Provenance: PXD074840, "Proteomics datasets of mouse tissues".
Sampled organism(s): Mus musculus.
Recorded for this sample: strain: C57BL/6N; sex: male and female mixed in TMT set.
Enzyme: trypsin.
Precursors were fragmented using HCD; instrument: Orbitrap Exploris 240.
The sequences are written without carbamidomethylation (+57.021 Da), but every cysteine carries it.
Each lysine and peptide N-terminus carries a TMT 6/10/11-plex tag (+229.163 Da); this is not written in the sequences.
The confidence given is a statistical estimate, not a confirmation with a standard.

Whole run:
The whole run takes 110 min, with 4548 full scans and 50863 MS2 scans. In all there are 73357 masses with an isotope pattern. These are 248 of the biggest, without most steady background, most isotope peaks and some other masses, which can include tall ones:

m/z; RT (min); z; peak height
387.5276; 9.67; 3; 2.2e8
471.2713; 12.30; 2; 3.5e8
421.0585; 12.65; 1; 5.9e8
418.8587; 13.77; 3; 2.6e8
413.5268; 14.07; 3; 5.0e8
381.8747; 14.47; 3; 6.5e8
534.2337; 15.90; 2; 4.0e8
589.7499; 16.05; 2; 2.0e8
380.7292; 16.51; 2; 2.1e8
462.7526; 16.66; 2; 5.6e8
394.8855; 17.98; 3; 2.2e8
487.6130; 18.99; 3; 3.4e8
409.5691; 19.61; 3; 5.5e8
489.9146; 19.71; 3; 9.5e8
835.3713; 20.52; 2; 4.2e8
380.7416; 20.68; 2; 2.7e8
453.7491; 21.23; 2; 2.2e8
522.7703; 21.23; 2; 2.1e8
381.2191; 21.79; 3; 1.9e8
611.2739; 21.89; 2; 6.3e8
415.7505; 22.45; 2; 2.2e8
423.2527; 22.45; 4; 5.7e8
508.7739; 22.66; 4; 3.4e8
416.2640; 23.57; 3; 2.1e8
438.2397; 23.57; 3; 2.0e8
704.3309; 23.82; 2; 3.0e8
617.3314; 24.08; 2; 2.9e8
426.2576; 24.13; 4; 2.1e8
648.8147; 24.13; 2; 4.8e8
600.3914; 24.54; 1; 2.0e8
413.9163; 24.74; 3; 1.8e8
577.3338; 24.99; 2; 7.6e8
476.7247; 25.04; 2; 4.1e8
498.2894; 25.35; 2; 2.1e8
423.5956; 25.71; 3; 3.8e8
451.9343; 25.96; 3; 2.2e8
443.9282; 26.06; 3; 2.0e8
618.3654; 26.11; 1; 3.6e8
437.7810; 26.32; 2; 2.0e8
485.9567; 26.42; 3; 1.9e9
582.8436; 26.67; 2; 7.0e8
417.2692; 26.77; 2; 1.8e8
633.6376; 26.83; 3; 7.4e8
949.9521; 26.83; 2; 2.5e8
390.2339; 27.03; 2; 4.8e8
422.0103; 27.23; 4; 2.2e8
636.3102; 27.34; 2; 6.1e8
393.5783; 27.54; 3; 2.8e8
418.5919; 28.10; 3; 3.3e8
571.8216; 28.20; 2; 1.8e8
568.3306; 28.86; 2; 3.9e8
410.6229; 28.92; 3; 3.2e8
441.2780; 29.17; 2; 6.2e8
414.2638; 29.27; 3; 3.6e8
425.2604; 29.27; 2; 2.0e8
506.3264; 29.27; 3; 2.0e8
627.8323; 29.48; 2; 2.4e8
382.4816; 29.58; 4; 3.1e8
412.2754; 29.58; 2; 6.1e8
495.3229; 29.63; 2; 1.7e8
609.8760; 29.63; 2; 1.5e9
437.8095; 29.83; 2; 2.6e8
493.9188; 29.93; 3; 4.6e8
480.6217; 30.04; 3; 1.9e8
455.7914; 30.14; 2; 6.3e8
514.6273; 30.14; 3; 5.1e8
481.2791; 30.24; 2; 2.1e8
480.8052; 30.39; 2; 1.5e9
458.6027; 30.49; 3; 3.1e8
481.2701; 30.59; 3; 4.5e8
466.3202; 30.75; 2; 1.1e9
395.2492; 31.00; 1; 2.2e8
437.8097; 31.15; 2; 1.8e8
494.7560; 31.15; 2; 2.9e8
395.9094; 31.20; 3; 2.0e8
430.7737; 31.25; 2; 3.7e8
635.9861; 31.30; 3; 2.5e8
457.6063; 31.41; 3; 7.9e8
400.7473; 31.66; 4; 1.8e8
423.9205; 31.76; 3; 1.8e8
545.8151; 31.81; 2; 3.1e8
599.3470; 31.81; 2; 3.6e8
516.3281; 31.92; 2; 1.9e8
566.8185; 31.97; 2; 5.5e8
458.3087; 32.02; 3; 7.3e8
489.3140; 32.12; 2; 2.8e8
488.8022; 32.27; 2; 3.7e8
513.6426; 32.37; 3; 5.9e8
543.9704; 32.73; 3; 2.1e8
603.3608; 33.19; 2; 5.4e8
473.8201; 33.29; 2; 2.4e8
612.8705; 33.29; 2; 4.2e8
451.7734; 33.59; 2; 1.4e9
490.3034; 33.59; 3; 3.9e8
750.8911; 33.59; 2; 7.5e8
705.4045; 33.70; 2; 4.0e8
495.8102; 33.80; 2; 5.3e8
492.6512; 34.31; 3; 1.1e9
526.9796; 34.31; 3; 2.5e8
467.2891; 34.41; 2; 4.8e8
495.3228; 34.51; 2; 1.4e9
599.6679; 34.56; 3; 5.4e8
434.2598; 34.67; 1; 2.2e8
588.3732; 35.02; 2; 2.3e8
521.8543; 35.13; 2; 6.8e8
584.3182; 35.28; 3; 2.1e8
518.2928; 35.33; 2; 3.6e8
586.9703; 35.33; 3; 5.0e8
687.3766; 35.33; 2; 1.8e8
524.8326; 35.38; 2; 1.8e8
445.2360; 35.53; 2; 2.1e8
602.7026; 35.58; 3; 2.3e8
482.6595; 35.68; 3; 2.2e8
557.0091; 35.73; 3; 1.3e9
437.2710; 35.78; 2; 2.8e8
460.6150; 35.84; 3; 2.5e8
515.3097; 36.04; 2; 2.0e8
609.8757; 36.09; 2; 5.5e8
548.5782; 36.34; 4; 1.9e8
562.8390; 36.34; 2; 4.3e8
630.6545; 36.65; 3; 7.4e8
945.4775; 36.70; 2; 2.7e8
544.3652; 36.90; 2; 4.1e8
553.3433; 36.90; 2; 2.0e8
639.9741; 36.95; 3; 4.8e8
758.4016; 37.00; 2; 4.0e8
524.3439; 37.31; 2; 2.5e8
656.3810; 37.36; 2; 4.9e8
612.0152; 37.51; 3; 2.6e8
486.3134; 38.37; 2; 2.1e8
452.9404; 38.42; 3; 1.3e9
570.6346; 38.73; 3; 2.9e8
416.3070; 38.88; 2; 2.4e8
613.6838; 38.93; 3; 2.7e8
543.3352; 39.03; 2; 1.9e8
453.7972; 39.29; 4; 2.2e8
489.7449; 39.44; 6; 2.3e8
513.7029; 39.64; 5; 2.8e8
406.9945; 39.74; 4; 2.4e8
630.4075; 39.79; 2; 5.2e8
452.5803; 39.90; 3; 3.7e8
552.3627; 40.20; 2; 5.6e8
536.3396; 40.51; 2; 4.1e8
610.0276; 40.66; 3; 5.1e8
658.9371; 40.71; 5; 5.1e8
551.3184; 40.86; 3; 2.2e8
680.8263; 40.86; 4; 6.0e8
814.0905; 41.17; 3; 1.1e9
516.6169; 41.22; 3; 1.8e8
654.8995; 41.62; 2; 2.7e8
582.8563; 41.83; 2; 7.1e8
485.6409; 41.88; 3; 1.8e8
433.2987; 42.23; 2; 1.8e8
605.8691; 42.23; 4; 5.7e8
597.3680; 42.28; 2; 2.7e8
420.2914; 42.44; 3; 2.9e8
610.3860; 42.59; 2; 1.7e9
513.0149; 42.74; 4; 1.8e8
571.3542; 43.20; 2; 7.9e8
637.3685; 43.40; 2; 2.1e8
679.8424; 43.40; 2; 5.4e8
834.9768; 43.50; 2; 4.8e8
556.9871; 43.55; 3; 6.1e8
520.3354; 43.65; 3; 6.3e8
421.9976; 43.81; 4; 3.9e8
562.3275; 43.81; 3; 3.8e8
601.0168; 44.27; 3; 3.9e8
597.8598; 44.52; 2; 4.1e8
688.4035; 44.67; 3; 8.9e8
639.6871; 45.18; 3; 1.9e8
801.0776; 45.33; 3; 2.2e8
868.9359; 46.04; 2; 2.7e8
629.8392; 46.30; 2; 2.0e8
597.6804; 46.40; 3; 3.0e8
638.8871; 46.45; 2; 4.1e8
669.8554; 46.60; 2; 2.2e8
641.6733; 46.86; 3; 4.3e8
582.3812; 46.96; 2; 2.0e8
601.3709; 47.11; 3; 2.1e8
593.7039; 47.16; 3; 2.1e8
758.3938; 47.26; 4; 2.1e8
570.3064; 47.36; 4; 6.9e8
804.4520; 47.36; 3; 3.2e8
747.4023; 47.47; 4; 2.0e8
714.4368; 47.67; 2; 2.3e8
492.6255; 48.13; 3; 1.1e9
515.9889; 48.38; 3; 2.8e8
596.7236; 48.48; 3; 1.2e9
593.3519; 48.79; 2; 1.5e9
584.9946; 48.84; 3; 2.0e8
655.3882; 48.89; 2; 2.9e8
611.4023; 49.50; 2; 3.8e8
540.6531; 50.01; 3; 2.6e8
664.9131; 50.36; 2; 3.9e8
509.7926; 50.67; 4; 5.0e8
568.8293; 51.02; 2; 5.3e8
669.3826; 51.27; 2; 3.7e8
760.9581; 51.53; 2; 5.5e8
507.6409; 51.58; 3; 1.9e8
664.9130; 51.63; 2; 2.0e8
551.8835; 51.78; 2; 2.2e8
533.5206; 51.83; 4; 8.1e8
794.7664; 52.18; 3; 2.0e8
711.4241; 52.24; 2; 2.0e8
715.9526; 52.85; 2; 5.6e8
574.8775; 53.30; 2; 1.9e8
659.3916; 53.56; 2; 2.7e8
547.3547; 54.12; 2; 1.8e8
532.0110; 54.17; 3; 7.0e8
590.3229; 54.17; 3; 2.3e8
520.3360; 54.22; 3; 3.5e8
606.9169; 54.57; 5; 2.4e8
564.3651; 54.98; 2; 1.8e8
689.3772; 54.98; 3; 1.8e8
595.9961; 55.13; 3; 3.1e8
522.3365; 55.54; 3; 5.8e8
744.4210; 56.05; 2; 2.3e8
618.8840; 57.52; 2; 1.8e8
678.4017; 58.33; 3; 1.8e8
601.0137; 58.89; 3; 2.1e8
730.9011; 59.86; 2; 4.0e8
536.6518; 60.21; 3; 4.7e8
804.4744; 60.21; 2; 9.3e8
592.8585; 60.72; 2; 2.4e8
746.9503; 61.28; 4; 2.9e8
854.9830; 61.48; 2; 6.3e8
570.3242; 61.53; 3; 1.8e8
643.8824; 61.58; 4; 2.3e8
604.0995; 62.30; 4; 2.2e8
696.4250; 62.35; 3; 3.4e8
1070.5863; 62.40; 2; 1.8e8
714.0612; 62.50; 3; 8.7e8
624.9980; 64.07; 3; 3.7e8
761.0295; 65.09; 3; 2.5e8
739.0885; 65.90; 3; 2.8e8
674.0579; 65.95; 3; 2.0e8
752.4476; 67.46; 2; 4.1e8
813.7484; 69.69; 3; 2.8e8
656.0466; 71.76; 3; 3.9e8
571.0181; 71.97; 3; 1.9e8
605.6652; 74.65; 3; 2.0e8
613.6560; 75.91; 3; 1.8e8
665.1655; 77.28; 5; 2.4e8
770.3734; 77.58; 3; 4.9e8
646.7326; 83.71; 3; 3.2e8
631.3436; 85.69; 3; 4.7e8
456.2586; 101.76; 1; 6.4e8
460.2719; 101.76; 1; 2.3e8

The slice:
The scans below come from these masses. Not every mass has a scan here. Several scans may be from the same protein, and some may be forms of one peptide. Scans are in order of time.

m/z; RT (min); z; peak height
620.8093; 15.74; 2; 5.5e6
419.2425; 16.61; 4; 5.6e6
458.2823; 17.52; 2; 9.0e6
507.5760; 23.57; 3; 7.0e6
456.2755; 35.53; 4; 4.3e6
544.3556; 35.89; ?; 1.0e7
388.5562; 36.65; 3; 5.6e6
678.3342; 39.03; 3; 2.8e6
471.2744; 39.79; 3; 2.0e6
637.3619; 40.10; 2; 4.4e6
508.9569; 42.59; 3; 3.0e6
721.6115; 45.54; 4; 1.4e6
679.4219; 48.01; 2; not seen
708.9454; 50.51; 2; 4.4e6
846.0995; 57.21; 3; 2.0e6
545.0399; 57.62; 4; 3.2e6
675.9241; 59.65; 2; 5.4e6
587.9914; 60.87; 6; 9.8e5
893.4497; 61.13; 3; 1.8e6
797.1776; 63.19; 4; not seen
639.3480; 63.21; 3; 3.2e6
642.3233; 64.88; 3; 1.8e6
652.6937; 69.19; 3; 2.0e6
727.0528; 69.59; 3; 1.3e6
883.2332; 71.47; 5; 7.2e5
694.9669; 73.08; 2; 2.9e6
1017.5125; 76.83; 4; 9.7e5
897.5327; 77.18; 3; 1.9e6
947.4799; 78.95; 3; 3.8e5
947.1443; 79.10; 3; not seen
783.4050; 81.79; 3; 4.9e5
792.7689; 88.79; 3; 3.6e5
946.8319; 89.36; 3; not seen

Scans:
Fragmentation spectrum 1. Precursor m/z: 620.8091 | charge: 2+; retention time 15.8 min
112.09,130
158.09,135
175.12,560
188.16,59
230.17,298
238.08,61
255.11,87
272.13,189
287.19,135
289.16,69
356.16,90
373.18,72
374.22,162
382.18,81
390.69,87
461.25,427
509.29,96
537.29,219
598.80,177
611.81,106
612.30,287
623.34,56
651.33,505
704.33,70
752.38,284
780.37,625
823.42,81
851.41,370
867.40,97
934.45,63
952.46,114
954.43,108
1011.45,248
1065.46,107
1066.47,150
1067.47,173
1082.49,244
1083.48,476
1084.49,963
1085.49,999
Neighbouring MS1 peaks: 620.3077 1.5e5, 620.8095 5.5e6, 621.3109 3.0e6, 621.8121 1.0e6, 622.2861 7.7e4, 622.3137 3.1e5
Leading candidate: GSYNEATNR
Confidence: very strong
Source protein: Sialidase-2 (Neu2, Q9JMH3)
Fragment matches:
780.37 b5
175.12 y1
651.33 b4
461.25 y4
851.41 b6
230.17 intact tag
612.30 precursor-NH3 2+
752.38 a5
537.29 b3
272.13 y2-NH3
374.22 b2
287.19 b1
158.09 y1-NH3
112.09 immonium R-NH3
952.46 b7
954.43 y8
611.81 precursor-H2O 2+
867.40 y7
509.29 a3
823.42 a6
373.18 y3-NH3
704.33 y6
289.16 y2
934.45 b7-H2O
623.34 a4

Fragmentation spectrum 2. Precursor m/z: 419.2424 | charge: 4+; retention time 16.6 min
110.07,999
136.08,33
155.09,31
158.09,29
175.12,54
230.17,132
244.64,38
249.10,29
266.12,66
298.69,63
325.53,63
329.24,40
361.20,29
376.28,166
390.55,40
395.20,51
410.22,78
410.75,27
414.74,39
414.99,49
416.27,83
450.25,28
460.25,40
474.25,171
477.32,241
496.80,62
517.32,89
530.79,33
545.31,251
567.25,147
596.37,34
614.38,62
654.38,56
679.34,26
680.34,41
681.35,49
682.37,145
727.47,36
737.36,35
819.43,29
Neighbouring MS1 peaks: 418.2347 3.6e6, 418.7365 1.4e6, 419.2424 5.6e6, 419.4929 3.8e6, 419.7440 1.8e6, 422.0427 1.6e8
Leading candidate: VSEHHQLHTK
Confidence: very strong
Source protein: Sialidase-2 (Neu2, Q9JMH3)
Fragment matches:
110.07 immonium H
545.31 b3
477.32 y2
474.25 b6 2+
376.28 y1
682.37 b4
230.17 intact tag
517.32 a3
416.27 b2
410.22 b5 2+
266.12 internal-HQ
298.69 y3-H2O 2+
614.38 y3
496.80 y6 2+
654.38 a4
414.99 precursor-NH3 4+
329.24 b1
414.74 precursor-H2O 4+
727.47 y4
596.37 y3-H2O
530.79 b7 2+
819.43 b5

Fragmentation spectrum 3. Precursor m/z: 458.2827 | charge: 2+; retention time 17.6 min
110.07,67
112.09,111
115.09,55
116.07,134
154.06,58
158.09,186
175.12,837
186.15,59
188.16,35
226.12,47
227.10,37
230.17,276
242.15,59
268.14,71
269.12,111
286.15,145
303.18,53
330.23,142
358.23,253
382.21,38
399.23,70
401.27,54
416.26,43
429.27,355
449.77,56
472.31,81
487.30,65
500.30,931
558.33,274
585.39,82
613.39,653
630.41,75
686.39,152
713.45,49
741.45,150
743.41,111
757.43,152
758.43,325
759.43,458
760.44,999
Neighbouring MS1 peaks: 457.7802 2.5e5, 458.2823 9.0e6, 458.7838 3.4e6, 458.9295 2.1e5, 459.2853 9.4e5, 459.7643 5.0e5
Leading candidate: QAAVAAR
Confidence: weak
Source protein: Isoform 6 of [F-actin]-monooxygenase MICAL2 (Mical2, Q8BML1-6), if the peptide is right
Fragment matches:
500.30 b3
175.12 y1
429.27 b2
230.17 intact tag
558.33 y6
358.23 b1
158.09 y1-NH3
741.45 b6
330.23 a1
112.09 immonium R-NH3
472.31 a3
399.23 y4-NH3
487.30 y5
242.15 internal-AAV
449.77 precursor-NH3 2+
401.27 a2
713.45 a6
416.26 y4

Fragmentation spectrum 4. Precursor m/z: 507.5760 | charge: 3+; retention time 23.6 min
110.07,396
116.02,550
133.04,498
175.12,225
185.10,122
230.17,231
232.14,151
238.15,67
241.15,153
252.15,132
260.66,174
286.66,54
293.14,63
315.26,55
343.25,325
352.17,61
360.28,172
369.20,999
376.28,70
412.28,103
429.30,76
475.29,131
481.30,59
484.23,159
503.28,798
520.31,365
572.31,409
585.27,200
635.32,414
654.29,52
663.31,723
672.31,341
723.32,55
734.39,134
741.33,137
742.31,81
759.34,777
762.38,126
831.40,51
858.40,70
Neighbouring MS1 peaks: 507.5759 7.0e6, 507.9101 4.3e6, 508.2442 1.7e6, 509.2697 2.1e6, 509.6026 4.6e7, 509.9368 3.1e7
Leading candidate: LCCVSSTDHGR
Confidence: very strong
Source protein: Sialidase-2 (Neu2, Q9JMH3)
Fragment matches:
369.20 y3
503.28 b2
759.34 y7
663.31 b3
133.04 immonium C(cam)
635.32 a3
110.07 immonium H
672.31 y6
343.25 b1
230.17 intact tag
175.12 y1
585.27 y5
484.23 y4
232.14 y2
741.33 y7-H2O
734.39 a4
475.29 a2
762.38 b4
185.10 y3 2+
742.31 y7-NH3
858.40 y8
293.14 y5 2+
352.17 y3-NH3
315.26 a1
654.29 y6-H2O
831.40 b5-H2O

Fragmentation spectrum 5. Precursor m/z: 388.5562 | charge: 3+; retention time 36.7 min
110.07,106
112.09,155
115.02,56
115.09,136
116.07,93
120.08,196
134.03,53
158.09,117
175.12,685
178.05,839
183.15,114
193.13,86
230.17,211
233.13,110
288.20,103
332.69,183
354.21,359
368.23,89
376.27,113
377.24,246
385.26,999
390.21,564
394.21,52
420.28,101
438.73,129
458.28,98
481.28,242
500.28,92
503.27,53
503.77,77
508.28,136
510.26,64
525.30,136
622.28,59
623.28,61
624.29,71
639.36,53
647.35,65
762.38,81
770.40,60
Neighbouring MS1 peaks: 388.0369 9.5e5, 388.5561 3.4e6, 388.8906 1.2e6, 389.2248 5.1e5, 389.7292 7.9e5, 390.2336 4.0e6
Leading candidate: FMRDPIR
Confidence: very strong
Source protein: Eukaryotic initiation factor 4A-I (Eif4a1, P60843) (or a close relative)
Fragment matches:
385.26 y3
175.12 y1
390.21 b4 2+
377.24 b1
230.17 intact tag
120.08 immonium F
332.69 b3 2+
112.09 immonium R-NH3
508.28 b2
438.73 b5 2+
158.09 y1-NH3
288.20 y2
500.28 y4
368.23 y3-NH3
193.13 y3 2+
762.38 b4-NH3
647.35 b3-NH3
770.40 y6-NH3
639.36 y5-NH3
394.21 y6 2+

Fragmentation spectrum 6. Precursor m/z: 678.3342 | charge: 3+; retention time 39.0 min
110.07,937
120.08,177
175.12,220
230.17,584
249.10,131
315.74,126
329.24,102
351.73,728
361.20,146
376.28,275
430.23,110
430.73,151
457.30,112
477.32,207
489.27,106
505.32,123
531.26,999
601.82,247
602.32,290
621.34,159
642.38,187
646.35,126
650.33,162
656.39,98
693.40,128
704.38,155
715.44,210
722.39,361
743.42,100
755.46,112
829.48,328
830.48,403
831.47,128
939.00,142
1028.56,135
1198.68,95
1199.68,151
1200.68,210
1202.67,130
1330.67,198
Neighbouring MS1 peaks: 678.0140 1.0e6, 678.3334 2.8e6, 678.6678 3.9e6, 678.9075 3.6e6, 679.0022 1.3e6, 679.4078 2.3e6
Leading candidate: VQAQSPNDGLDFQDNR
Confidence: strong
Source protein: Sialidase-2 (Neu2, Q9JMH3)
Fragment matches:
230.17 intact tag
175.12 y1
120.08 immonium F
457.30 b2
329.24 b1
743.42 b5
656.39 b4

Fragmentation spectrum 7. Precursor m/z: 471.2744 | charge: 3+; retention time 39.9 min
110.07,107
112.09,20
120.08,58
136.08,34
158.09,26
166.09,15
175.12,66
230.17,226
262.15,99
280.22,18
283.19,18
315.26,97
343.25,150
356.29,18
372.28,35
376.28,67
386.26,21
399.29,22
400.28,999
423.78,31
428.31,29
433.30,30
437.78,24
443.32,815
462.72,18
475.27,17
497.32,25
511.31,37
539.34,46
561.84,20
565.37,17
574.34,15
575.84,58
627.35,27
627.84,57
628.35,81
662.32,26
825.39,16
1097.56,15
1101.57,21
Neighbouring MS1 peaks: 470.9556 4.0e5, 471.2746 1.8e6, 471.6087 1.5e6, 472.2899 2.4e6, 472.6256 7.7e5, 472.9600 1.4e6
Leading candidate: KTWFESR
Confidence: strong
Source protein: Macrophage mannose receptor 1 (Mrc1, Q61830)
Fragment matches:
230.17 intact tag
262.15 y2
175.12 y1
575.84 b5 2+
120.08 immonium F
511.31 b4 2+
158.09 y1-NH3
437.78 b3 2+
112.09 immonium R-NH3
825.39 y6

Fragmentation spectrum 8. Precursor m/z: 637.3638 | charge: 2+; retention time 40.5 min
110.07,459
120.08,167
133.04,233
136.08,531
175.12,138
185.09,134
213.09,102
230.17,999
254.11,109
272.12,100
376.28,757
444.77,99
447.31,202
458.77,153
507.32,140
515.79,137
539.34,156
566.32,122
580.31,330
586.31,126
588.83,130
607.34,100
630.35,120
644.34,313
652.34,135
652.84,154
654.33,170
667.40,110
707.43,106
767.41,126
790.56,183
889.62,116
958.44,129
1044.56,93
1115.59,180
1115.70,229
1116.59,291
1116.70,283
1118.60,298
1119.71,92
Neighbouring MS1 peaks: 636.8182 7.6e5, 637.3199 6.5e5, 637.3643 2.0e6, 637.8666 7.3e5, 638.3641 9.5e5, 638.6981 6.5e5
Leading candidate: SSYSLMK
Confidence: very strong
Source protein: Macrophage mannose receptor 1 (Mrc1, Q61830)
Fragment matches:
230.17 intact tag
376.28 y1
136.08 immonium Y
654.33 b4
507.32 y2
767.41 b5
707.43 y4

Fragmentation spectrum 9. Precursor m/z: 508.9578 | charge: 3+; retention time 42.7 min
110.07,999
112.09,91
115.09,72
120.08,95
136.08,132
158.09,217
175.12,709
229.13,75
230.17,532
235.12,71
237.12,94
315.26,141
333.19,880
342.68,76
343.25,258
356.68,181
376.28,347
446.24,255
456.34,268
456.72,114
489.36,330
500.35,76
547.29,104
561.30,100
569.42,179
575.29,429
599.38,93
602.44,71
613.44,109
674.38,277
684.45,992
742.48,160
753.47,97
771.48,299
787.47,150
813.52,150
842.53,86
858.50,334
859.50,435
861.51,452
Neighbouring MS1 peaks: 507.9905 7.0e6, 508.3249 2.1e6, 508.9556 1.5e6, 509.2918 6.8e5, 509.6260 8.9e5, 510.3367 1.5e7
Leading candidate: TDEHAELIVLR
Confidence: very strong
Source protein: Sialidase-2 (Neu2, Q9JMH3)
Fragment matches:
110.07 immonium H
175.12 y1
230.17 intact tag
575.29 b3
446.24 b2
158.09 y1-NH3
356.68 b4 2+
742.48 y6
813.52 y7
456.72 b6 2+
613.44 y5
547.29 a3
112.09 immonium R-NH3
500.35 y4

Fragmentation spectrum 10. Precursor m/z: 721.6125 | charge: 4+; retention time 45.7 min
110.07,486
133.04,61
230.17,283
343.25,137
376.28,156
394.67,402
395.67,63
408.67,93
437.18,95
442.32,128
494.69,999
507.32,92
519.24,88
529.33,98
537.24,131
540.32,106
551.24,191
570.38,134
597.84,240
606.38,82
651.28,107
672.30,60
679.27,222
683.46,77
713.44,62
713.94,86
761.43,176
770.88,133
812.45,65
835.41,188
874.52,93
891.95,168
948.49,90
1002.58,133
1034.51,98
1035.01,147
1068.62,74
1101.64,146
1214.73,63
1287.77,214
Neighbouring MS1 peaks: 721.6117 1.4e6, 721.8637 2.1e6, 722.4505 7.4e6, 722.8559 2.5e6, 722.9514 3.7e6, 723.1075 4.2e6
Leading candidate: WLPGEPSHENNRQEDCVVMK
Confidence: strong
Source protein: Macrophage mannose receptor 1 (Mrc1, Q61830)
Fragment matches:
110.07 immonium H
230.17 intact tag
376.28 y1
529.33 b2
507.32 y2
606.38 y3
812.45 b5
133.04 immonium C(cam)
Probably co-isolated: LVQLGQAEK/2 at m/z 722.45, with b2 442.32, b3 570.38, b4 683.46, y5 761.43, y6 874.52, y7 1002.58, b8 1068.62, y8 1101.64

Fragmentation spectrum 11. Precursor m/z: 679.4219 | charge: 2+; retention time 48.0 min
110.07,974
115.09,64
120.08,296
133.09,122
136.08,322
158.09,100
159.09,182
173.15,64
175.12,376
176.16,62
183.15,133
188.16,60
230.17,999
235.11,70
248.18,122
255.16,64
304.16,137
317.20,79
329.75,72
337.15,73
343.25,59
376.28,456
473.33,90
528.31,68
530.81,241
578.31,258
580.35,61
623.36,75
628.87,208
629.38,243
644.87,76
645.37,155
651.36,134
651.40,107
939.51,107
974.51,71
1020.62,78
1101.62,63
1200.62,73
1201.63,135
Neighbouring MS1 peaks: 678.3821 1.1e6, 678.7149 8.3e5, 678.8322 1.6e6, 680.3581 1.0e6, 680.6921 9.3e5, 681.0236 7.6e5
Leading candidate: LATNAAVTVLR
Confidence: moderate
Source protein: T-complex protein 1 subunit theta (Cct8, P42932), if the peptide is right
Fragment matches:
230.17 intact tag
175.12 y1
629.38 b4
158.09 y1-NH3
343.25 b1

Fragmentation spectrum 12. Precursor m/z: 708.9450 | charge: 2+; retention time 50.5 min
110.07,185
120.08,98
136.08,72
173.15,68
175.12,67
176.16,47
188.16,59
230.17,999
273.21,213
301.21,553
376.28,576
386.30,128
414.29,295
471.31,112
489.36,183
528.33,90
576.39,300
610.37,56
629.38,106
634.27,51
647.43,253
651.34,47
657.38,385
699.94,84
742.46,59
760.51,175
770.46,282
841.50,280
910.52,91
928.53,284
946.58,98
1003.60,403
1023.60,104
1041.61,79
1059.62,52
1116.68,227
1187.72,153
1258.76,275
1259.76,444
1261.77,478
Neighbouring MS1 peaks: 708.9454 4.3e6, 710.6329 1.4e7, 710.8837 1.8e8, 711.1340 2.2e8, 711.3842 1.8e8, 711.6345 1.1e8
Leading candidate: AIGGELASIK
Confidence: very strong
Source protein: Macrophage mannose receptor 1 (Mrc1, Q61830)
Fragment matches:
230.17 intact tag
376.28 y1
301.21 b1
1003.60 y8
657.38 b5
576.39 y3
414.29 b2
928.53 b8
770.46 b6
841.50 b7
647.43 y4
1116.68 y9
273.21 a1
489.36 y2
760.51 y5
386.30 a2
471.31 b3
629.38 a5
1023.60 b9-H2O
946.58 y7
910.52 b8-H2O
528.33 b4
699.94 precursor-H2O 2+
1041.61 b9
742.46 a6

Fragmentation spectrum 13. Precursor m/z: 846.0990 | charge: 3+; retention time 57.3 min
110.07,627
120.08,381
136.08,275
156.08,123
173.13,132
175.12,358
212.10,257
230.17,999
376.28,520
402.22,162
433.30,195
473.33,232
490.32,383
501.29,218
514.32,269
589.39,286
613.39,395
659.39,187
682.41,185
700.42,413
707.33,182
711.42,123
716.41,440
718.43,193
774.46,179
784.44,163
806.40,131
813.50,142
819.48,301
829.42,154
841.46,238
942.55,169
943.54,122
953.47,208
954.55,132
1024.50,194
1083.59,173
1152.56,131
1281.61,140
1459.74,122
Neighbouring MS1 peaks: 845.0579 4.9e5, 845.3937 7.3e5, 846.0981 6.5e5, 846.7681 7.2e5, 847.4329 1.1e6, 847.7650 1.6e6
Leading candidate: GNLVSIENAQEQAFVTYHMR
Confidence: very strong
Source protein: Macrophage mannose receptor 1 (Mrc1, Q61830)
Fragment matches:
230.17 intact tag
110.07 immonium H
700.42 b5
613.39 b4
120.08 immonium F
175.12 y1
136.08 immonium Y
514.32 b3
953.47 y7
1024.50 y8
682.41 b5-H2O
707.33 y5
942.55 b7
813.50 b6
1281.61 y10
806.40 y6
1152.56 y9

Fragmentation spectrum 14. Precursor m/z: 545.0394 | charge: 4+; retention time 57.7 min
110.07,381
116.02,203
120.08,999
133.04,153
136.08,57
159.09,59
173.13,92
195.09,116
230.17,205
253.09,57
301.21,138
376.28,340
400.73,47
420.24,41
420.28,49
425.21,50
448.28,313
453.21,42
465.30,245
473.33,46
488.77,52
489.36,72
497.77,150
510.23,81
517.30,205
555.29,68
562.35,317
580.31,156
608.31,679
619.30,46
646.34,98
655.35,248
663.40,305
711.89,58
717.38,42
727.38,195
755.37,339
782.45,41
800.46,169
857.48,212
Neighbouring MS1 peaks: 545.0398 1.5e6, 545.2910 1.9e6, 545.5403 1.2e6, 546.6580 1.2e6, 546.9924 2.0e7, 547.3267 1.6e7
Leading candidate: AFCFISLDHGHTWK
Confidence: very strong
Source protein: Sialidase-2 (Neu2, Q9JMH3)
Fragment matches:
120.08 immonium F
608.31 b3
110.07 immonium H
376.28 y1
755.37 b4
562.35 y2
448.28 b2
663.40 y3
655.35 y9 2+
857.48 y5
230.17 intact tag
727.38 a4
800.46 y4
580.31 a3
133.04 immonium C(cam)
497.77 y6 2+
301.21 b1
195.09 internal-HG
646.34 y9-H2O 2+
555.29 y7 2+
159.09 immonium W
711.89 y10 2+
253.09 internal-DH
488.77 y6-H2O 2+
420.28 a2
400.73 y4 2+
453.21 internal-SLDH
420.24 y5-H2O 2+
782.45 y4-H2O

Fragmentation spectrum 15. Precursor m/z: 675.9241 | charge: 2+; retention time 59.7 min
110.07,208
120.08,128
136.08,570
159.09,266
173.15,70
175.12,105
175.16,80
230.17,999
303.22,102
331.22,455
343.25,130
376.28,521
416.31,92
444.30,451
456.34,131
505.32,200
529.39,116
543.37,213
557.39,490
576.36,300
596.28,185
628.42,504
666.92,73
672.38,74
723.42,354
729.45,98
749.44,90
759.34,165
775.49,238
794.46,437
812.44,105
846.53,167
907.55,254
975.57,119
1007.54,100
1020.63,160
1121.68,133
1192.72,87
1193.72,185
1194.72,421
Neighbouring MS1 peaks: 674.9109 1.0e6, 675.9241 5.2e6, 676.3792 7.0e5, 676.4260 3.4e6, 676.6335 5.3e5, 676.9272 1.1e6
Leading candidate: TLLAFAEK
Confidence: very strong
Source protein: Sialidase-2 (Neu2, Q9JMH3)
Fragment matches:
230.17 intact tag
376.28 y1
628.42 b4
557.39 b3
331.22 b1
444.30 b2
794.46 y5
723.42 y4
576.36 y3
907.55 y6
775.49 b5
505.32 y2
846.53 b6
1020.63 y7
120.08 immonium F
975.57 b7
529.39 a3
303.22 a1
416.31 a2
666.92 precursor-H2O 2+

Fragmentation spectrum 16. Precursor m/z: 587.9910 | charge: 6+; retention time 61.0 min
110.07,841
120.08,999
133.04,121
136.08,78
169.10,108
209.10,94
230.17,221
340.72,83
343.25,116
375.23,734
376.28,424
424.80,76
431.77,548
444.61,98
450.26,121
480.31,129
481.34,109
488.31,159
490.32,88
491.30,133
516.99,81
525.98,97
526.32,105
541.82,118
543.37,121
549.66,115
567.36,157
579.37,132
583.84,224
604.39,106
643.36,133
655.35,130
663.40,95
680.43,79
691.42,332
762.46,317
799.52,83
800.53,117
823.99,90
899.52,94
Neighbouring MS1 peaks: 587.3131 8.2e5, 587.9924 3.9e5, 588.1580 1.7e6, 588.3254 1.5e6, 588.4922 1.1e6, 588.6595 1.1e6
Relative to scan 14, the neutral mass is about 1345.77 Da heavier. The peaks in common include that scan's y1, y3 and y9 2+.
Leading candidate: LHPAQKPTPFAFCFISLDHGHTWK
Confidence: strong
Source protein: Sialidase-2 (Neu2, Q9JMH3)
Fragment matches:
120.08 immonium F
110.07 immonium H
376.28 y1
230.17 intact tag
567.36 b6 2+
655.35 y9 2+
480.31 b2
133.04 immonium C(cam)
343.25 b1
549.66 b11 3+
169.10 internal-PA
526.32 b10 3+ isotope
444.61 b8 3+
525.98 b10 3+
663.40 y3
823.99 b11 2+

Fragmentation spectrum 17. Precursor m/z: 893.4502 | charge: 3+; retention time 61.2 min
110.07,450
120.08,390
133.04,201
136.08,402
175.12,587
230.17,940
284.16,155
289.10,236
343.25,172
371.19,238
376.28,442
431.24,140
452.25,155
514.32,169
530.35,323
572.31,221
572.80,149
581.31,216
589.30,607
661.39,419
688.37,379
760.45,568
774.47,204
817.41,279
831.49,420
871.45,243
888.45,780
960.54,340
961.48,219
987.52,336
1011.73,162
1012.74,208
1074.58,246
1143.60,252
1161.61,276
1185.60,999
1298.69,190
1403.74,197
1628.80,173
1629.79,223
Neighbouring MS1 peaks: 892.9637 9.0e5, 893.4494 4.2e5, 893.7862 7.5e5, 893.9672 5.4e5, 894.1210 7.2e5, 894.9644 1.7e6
Leading candidate: LGNFVAENSLECQVAEVGTGAQR
Confidence: very strong
Source protein: Sialidase-2 (Neu2, Q9JMH3)
Fragment matches:
230.17 intact tag
888.45 y9
589.30 y6
175.12 y1
760.45 b5
831.49 b6
661.39 b4
120.08 immonium F
688.37 y7
960.54 b7
987.52 y10
817.41 y8
1161.61 b9
1143.60 b9-H2O
1074.58 b8
289.10 internal-CQ
133.04 immonium C(cam)
1403.74 b11
343.25 b1
514.32 b3
431.24 y4

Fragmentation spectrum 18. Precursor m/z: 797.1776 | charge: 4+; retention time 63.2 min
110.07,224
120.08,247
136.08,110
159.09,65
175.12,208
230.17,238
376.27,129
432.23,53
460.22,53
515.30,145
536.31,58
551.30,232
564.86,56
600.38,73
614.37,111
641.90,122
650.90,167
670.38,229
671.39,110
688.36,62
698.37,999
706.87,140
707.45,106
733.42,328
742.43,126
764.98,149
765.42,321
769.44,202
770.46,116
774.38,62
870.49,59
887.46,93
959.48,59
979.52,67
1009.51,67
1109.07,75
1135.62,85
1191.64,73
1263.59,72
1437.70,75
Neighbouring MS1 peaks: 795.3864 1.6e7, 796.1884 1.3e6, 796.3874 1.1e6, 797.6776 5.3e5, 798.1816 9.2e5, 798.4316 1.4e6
Leading candidate: GIDVQQVSLVINYDLPTNRENYIHR
Confidence: strong
Source protein: Eukaryotic initiation factor 4A-I (Eif4a1, P60843) (or a close relative)
Fragment matches:
230.17 intact tag
110.07 immonium H
175.12 y1
515.30 b3
706.87 y11 2+
742.43 b5
614.37 b4
136.08 immonium Y
1109.07 y18 2+
870.49 b6
959.48 y15 2+

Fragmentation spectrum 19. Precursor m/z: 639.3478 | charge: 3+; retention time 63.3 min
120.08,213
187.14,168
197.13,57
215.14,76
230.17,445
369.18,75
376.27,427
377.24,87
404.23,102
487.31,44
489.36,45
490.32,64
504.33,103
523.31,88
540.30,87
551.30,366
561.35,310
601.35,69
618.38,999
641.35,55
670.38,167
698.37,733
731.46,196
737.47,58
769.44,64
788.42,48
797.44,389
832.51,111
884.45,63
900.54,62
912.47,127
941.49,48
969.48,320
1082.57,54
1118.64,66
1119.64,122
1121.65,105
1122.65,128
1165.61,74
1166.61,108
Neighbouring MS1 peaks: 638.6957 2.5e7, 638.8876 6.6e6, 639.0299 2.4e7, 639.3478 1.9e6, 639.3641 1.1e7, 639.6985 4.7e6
Leading candidate: YFWTGLSDVQNK
Confidence: strong
Source protein: Macrophage mannose receptor 1 (Mrc1, Q61830)
Fragment matches:
618.38 y3
230.17 intact tag
376.27 y1
120.08 immonium F
540.30 b2
601.35 y3-NH3
490.32 y2
884.45 b5
Probably co-isolated: SSFFVNGLTLGGQK/3 at m/z 638.37, with b2 404.23, y2 504.33, b3 551.30, y3 561.35, b4 698.37, y5 731.46, b5 797.44, y6 832.51

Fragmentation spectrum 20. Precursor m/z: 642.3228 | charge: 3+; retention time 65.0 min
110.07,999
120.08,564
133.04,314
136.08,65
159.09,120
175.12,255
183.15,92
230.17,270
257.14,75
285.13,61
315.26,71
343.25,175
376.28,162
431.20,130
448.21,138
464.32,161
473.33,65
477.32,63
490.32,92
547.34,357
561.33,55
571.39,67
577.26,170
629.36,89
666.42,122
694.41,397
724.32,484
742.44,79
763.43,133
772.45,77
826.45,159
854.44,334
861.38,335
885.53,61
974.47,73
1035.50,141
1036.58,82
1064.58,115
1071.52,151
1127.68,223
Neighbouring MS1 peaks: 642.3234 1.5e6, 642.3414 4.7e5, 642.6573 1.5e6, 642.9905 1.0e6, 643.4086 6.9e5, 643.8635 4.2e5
Leading candidate: LFGFCPLHFEGSER
Confidence: very strong
Source protein: Macrophage mannose receptor 1 (Mrc1, Q61830)
Fragment matches:
110.07 immonium H
120.08 immonium F
724.32 y6
694.41 b4
547.34 b3
861.38 y7
854.44 b5
133.04 immonium C(cam)
230.17 intact tag
175.12 y1
343.25 b1
577.26 y5
826.45 a5
1071.52 y9
448.21 y4
431.20 y7 2+
666.42 a4
1064.58 b7
490.32 b2
1036.58 a7
257.14 internal-HF-CO
974.47 y8
315.26 a1
285.13 internal-HF

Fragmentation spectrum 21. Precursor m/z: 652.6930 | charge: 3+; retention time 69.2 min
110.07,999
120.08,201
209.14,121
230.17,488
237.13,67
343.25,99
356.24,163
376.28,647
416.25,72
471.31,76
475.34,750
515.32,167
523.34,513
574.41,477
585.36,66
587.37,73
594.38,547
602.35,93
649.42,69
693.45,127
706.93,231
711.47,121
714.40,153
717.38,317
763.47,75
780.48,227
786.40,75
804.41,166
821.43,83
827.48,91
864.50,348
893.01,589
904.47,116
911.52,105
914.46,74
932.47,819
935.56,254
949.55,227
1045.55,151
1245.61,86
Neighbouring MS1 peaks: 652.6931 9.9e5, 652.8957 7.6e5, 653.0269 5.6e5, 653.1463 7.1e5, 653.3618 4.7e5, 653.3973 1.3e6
Leading candidate: WVSDSQIMSVAFK
Confidence: very strong
Source protein: Macrophage mannose receptor 1 (Mrc1, Q61830)
Fragment matches:
932.47 b6
376.28 y1
594.38 y3
523.34 y2
230.17 intact tag
717.38 b4
780.48 y5
120.08 immonium F
515.32 b2
804.41 b5
1045.55 b7
693.45 y4
904.47 a6
911.52 y6
602.35 b3
1245.61 b9-H2O
786.40 b5-H2O
914.46 b6-H2O
416.25 b1

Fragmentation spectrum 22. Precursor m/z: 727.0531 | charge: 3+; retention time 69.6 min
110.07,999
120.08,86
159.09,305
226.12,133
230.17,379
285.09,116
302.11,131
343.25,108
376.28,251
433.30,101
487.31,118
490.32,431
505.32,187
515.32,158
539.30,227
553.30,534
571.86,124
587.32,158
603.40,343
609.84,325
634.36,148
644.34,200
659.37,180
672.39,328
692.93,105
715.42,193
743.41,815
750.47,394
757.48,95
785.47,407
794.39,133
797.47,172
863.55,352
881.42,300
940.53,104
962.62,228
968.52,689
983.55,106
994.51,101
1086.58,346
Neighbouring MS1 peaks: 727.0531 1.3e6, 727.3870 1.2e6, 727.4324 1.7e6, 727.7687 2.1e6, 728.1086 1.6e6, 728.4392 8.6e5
Leading candidate: TGVAGGLWDVLSCEEK
Confidence: very strong
Source protein: Macrophage mannose receptor 1 (Mrc1, Q61830)
Fragment matches:
785.47 b7
230.17 intact tag
1086.58 b9
672.39 b6
159.09 immonium W
881.42 y5
376.28 y1
505.32 y2
634.36 y3
794.39 y4
487.31 b3
994.51 y6
757.48 a7

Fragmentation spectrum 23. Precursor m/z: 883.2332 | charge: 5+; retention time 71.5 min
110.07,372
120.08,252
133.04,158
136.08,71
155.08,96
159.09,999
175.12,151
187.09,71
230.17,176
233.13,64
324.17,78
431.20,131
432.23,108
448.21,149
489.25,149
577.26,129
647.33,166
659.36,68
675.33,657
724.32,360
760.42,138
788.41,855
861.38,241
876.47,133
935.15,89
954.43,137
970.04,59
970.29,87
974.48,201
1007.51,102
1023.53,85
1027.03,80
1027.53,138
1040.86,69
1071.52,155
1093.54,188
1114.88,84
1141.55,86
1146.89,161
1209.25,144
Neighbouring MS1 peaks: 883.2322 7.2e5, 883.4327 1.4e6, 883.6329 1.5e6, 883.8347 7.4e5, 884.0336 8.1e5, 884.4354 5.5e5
Compared with scan 20, this peptide measures about 2487.18 Da heavier. The peaks in common include that scan's y1, y4, y5, y6, y7, y7 2+ and y9.
Leading candidate: SDGWLWCGTTTDYDKDKLFGFCPLHFEGSER
Confidence: very strong
Source protein: Macrophage mannose receptor 1 (Mrc1, Q61830)
Fragment matches:
159.09 immonium W
788.41 b5
675.33 b4
110.07 immonium H
724.32 y6
120.08 immonium F
861.38 y7
974.48 b6
1093.54 y24 3+
230.17 intact tag
647.33 a4
1146.89 b23 3+
133.04 immonium C(cam)
1071.52 y9
175.12 y1
448.21 y4
489.25 b3
760.42 a5
1027.53 y15 2+ isotope
431.20 y7 2+
577.26 y5
432.23 b2
935.15 y19 3+
1027.03 y15 2+
136.08 immonium Y
1040.86 y22 3+

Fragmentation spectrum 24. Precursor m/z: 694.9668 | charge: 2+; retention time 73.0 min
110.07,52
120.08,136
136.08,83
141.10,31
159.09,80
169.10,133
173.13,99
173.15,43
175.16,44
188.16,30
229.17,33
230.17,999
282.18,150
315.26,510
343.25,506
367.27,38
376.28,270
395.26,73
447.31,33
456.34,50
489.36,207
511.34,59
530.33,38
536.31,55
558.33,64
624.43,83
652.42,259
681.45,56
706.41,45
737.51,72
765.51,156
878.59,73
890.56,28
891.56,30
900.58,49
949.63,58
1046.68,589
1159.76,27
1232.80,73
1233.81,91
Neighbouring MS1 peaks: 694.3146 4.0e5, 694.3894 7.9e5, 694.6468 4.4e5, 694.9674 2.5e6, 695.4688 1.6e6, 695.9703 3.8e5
Leading candidate: IPALLYLK
Confidence: very strong
Source protein: Sialidase-2 (Neu2, Q9JMH3)
Fragment matches:
230.17 intact tag
1046.68 y7
315.26 a1
343.25 b1
376.28 y1
652.42 y3
489.36 y2
765.51 y4
282.18 internal-PAL
169.10 internal-PA
136.08 immonium Y
624.43 b4
395.26 internal-PALL
878.59 y5
737.51 b5
558.33 internal-PALLY
511.34 b3
949.63 y6
900.58 b6
141.10 internal-PA-CO

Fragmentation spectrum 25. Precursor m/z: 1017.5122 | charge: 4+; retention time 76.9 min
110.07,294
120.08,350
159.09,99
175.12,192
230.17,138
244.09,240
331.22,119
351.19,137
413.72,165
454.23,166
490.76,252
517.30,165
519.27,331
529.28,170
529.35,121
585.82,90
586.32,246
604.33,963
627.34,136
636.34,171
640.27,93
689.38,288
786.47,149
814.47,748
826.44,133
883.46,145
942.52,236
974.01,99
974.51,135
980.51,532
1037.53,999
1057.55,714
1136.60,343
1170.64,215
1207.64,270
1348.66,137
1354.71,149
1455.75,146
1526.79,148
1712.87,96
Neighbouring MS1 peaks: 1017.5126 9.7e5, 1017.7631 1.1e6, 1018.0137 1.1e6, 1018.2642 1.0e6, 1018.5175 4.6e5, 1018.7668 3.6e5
Leading candidate: TWSPIQDLTETTIGSTHQEWATFAVGPGHCLQLR
Confidence: very strong
Source protein: Sialidase-2 (Neu2, Q9JMH3)
Fragment matches:
1037.53 y9
604.33 b3
814.47 b5
1057.55 b7
980.51 y8
120.08 immonium F
1136.60 y10
519.27 y9 2+
110.07 immonium H
689.38 y5
1207.64 y11
490.76 y8 2+
586.32 b3-H2O
244.09 internal-QD
942.52 b6
1170.64 b8
175.12 y1
454.23 internal-PIQD
517.30 b2
413.72 y6 2+
786.47 a5
1354.71 y12
1526.79 y14
1455.75 y13
883.46 y7
230.17 intact tag
1348.66 b22-NH3 2+
826.44 y6
529.35 y4
331.22 b1
159.09 immonium W
1712.87 y15

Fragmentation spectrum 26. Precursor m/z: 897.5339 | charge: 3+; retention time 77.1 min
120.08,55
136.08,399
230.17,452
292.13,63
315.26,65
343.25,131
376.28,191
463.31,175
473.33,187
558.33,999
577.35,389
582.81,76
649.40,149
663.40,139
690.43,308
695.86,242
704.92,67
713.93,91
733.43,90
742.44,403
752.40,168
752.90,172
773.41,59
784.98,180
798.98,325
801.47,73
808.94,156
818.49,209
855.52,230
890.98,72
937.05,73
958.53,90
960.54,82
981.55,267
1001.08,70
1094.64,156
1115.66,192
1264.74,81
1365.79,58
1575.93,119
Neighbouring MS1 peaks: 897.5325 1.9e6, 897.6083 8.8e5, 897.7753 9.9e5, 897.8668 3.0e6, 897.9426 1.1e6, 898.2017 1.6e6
Leading candidate: LWNKDPLTGILYQINSK
Confidence: very strong
Source protein: Macrophage mannose receptor 1 (Mrc1, Q61830)
Fragment matches:
558.33 b5 2+
230.17 intact tag
742.44 b9 2+
136.08 immonium Y
577.35 y3
798.98 b10 2+
690.43 y4
981.55 y6
855.52 b11 2+
818.49 y5
1115.66 b5
376.28 y1
463.31 y2
1094.64 y7
663.40 b7 2+
343.25 b1
1575.93 y12
713.93 b8 2+
733.43 b9-H2O 2+
1264.74 y9
937.05 b12 2+
801.47 y5-NH3
1001.08 b13 2+
704.92 b8-H2O 2+
315.26 a1
292.13 internal-YQ
773.41 internal-WNKD
1365.79 y10

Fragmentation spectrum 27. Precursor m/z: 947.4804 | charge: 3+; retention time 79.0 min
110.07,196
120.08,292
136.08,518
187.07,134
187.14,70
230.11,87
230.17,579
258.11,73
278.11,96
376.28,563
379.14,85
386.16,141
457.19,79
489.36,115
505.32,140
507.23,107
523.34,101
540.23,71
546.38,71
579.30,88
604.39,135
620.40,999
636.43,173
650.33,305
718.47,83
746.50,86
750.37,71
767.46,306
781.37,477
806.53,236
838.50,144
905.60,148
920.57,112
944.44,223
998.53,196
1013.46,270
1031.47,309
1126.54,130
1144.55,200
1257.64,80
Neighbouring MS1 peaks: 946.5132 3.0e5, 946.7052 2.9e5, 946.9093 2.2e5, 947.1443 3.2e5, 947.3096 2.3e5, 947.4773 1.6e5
Leading candidate: GYEAMYSLLGNAN(deam)GAVCAFPFK at M+1
Confidence: strong
Source protein: Macrophage mannose receptor 1 (Mrc1, Q61830)
Fragment matches:
620.40 y3
230.17 intact tag
376.28 y1
136.08 immonium Y
781.37 b5
1031.47 b7
767.46 y4
650.33 b4
120.08 immonium F
1013.46 b7-H2O
944.44 b6
1144.55 b8
998.53 y6
838.50 y5
187.07 internal-AN(deam)
1126.54 b8-H2O
523.34 y2
579.30 b3
379.14 internal-CAF
1257.64 b9

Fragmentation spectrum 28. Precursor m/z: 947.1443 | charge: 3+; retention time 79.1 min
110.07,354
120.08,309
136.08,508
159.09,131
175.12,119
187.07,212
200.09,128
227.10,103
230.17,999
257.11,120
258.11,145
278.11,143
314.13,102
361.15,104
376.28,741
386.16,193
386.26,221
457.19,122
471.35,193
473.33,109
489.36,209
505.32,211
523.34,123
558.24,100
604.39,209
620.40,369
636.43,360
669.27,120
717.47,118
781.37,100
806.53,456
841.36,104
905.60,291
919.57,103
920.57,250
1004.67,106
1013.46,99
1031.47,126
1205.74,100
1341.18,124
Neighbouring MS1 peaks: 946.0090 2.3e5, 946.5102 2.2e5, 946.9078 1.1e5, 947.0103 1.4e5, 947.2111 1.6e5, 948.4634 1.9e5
Leading candidate: GYEAMYSLLGNAN(deam)GAVCAFPFK
Confidence: weak
Alternative assignments: GYEAMYSLLGN(deam)ANGAVCAFPFK (very weak)
Source protein: Macrophage mannose receptor 1 (Mrc1, Q61830), if the peptide is right
Fragment matches under the best match:
230.17 intact tag
376.28 y1
136.08 immonium Y
620.40 y3
120.08 immonium F
1031.47 b7
523.34 y2
781.37 b5
1013.46 b7-H2O

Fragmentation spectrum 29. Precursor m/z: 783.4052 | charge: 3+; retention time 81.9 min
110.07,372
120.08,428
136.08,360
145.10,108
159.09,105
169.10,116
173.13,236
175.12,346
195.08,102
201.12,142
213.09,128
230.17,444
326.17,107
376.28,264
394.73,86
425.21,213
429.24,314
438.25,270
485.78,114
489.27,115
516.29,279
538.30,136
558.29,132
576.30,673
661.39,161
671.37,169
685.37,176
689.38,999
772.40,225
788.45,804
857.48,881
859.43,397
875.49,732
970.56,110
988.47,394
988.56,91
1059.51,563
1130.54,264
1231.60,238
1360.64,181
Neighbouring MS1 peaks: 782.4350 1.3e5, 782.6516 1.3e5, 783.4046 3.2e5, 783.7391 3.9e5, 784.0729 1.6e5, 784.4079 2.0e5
Leading candidate: MGASLVSIETAAESSFLSYR
Confidence: very strong
Source protein: Macrophage mannose receptor 1 (Mrc1, Q61830)
Fragment matches:
689.38 b5
857.48 b7-H2O
788.45 b6
875.49 b7
576.30 b4
1059.51 y9
230.17 intact tag
120.08 immonium F
859.43 y7
988.47 y8
136.08 immonium Y
175.12 y1
1130.54 y10
1231.60 y11
173.13 internal-SL-CO
772.40 y6
425.21 y3
1360.64 y12
685.37 y5
671.37 b5-H2O
661.39 a5
201.12 internal-SL
538.30 y4
558.29 b4-H2O
489.27 b3
970.56 b8-H2O
988.56 b8

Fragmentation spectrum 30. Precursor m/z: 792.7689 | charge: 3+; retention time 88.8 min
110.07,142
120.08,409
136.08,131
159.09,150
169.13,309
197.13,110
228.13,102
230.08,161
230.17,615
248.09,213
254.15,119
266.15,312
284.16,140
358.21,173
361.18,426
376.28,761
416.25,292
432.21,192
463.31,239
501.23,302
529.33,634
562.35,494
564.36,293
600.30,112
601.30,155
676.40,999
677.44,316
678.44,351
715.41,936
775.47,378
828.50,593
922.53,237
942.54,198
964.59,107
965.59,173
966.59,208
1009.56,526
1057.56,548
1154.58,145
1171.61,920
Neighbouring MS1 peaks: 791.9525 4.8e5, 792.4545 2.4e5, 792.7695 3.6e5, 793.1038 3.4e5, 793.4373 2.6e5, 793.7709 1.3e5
Leading candidate: WLWLNDNPVSFVNWK
Confidence: very strong
Source protein: Macrophage mannose receptor 1 (Mrc1, Q61830)
Fragment matches:
676.40 y3
715.41 b3
1171.61 b7
376.28 y1
529.33 b2
230.17 intact tag
828.50 b4
1057.56 b6
1009.56 y6
562.35 y2
120.08 immonium F
775.47 y4
266.15 internal-PVS-H2O
169.13 internal-PV-CO
416.25 b1
922.53 y5
942.54 b5
230.08 internal-ND
159.09 immonium W
1154.58 b7-NH3
284.16 internal-PVS
197.13 internal-PV
228.13 internal-LN

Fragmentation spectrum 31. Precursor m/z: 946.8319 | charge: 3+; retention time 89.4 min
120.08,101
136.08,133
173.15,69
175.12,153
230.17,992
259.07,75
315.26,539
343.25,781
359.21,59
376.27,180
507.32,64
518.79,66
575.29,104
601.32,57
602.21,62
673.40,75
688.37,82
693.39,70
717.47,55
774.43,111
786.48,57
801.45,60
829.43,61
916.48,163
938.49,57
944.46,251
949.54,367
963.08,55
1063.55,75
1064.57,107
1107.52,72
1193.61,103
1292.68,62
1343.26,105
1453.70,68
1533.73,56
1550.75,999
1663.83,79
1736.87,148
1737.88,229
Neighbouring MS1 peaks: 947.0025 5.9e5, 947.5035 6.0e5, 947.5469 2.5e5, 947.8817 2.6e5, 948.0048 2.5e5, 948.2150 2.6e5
Leading candidate: DHTSLLASILDPYSNAFAWMK
Confidence: weak
Source protein: Macrophage mannose receptor 1 (Mrc1, Q61830), if the peptide is right
Fragment matches:
230.17 intact tag
949.54 b7-H2O
376.27 y1
136.08 immonium Y
1064.57 b18-H2O 2+
120.08 immonium F
693.39 y3
518.79 b8-H2O 2+
507.32 y2
Probably co-isolated: ESEIIDFFLGASLKDEVLK/3 at m/z 947.55, with b3 575.29, b4 688.37, y4 717.47, b5 801.45, b6 916.48, b7 1063.55

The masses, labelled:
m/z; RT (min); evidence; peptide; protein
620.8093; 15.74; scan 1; GSYNEATNR; Neu2
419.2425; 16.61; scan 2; VSEHHQLHTK; Neu2
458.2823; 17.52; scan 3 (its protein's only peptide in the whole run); QAAVAAR (only a guess); Mical2, if the peptide is right (rests on one peptide)
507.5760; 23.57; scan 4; LCCVSSTDHGR; Neu2
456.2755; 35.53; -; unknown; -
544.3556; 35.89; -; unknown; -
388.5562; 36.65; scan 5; FMRDPIR; Eif4a1 (or a close relative)
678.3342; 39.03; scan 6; VQAQSPNDGLDFQDNR; Neu2
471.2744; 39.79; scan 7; KTWFESR; Mrc1
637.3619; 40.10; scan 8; SSYSLMK; Mrc1
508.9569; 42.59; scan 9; TDEHAELIVLR; Neu2
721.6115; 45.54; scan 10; WLPGEPSHENNRQEDCVVMK; Mrc1
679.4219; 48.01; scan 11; LATNAAVTVLR (uncertain); Cct8, if the peptide is right
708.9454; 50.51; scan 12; AIGGELASIK; Mrc1
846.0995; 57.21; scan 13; GNLVSIENAQEQAFVTYHMR; Mrc1
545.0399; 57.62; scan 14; AFCFISLDHGHTWK; Neu2
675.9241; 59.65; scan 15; TLLAFAEK; Neu2
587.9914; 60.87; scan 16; LHPAQKPTPFAFCFISLDHGHTWK; Neu2
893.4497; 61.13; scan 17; LGNFVAENSLECQVAEVGTGAQR; Neu2
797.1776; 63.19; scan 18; GIDVQQVSLVINYDLPTNRENYIHR; Eif4a1 (or a close relative)
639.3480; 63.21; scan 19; YFWTGLSDVQNK; Mrc1
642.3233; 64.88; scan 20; LFGFCPLHFEGSER; Mrc1
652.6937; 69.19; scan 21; WVSDSQIMSVAFK; Mrc1
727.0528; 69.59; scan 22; TGVAGGLWDVLSCEEK; Mrc1
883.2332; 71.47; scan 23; SDGWLWCGTTTDYDKDKLFGFCPLHFEGSER; Mrc1
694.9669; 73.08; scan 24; IPALLYLK; Neu2
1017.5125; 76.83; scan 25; TWSPIQDLTETTIGSTHQEWATFAVGPGHCLQLR; Neu2
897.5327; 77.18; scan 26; LWNKDPLTGILYQINSK; Mrc1
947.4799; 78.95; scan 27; GYEAMYSLLGNAN(deam)GAVCAFPFK at M+1; Mrc1
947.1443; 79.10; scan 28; GYEAMYSLLGNAN(deam)GAVCAFPFK (only a guess); Mrc1, if the peptide is right
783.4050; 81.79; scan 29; MGASLVSIETAAESSFLSYR; Mrc1
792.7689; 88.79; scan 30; WLWLNDNPVSFVNWK; Mrc1
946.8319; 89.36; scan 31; DHTSLLASILDPYSNAFAWMK (uncertain); Mrc1, if the peptide is right

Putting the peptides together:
- Scans 1, 2, 4, 6, 9, 14, 15, 16, 17, 24 and 25: 11 peptides of Sialidase-2 (Neu2, Q9JMH3). These scans cover residues 22-29, 33-40, 45-55, 57-65, 109-118, 124-168, 184-230 and 244-259 of its 379 residues.
- Scans 5 and 18: 2 peptides of Eukaryotic initiation factor 4A-I (Eif4a1, P60843). These scans cover residues 227-233 and 335-359 of its 406 residues. Each could also come from a close relative.
- Scans 7, 8, 10, 12, 13, 19, 20, 21, 22, 23, 26, 27, 29 and 30: 14 peptides of Macrophage mannose receptor 1 (Mrc1, Q61830). These scans cover residues 60-72, 152-173, 188-235, 448-467, 562-573, 605-620, 671-677, 682-691, 981-1000, 1104-1110, 1265-1284 and 1306-1320 of its 1456 residues. Scans 28 and 31 may belong here too.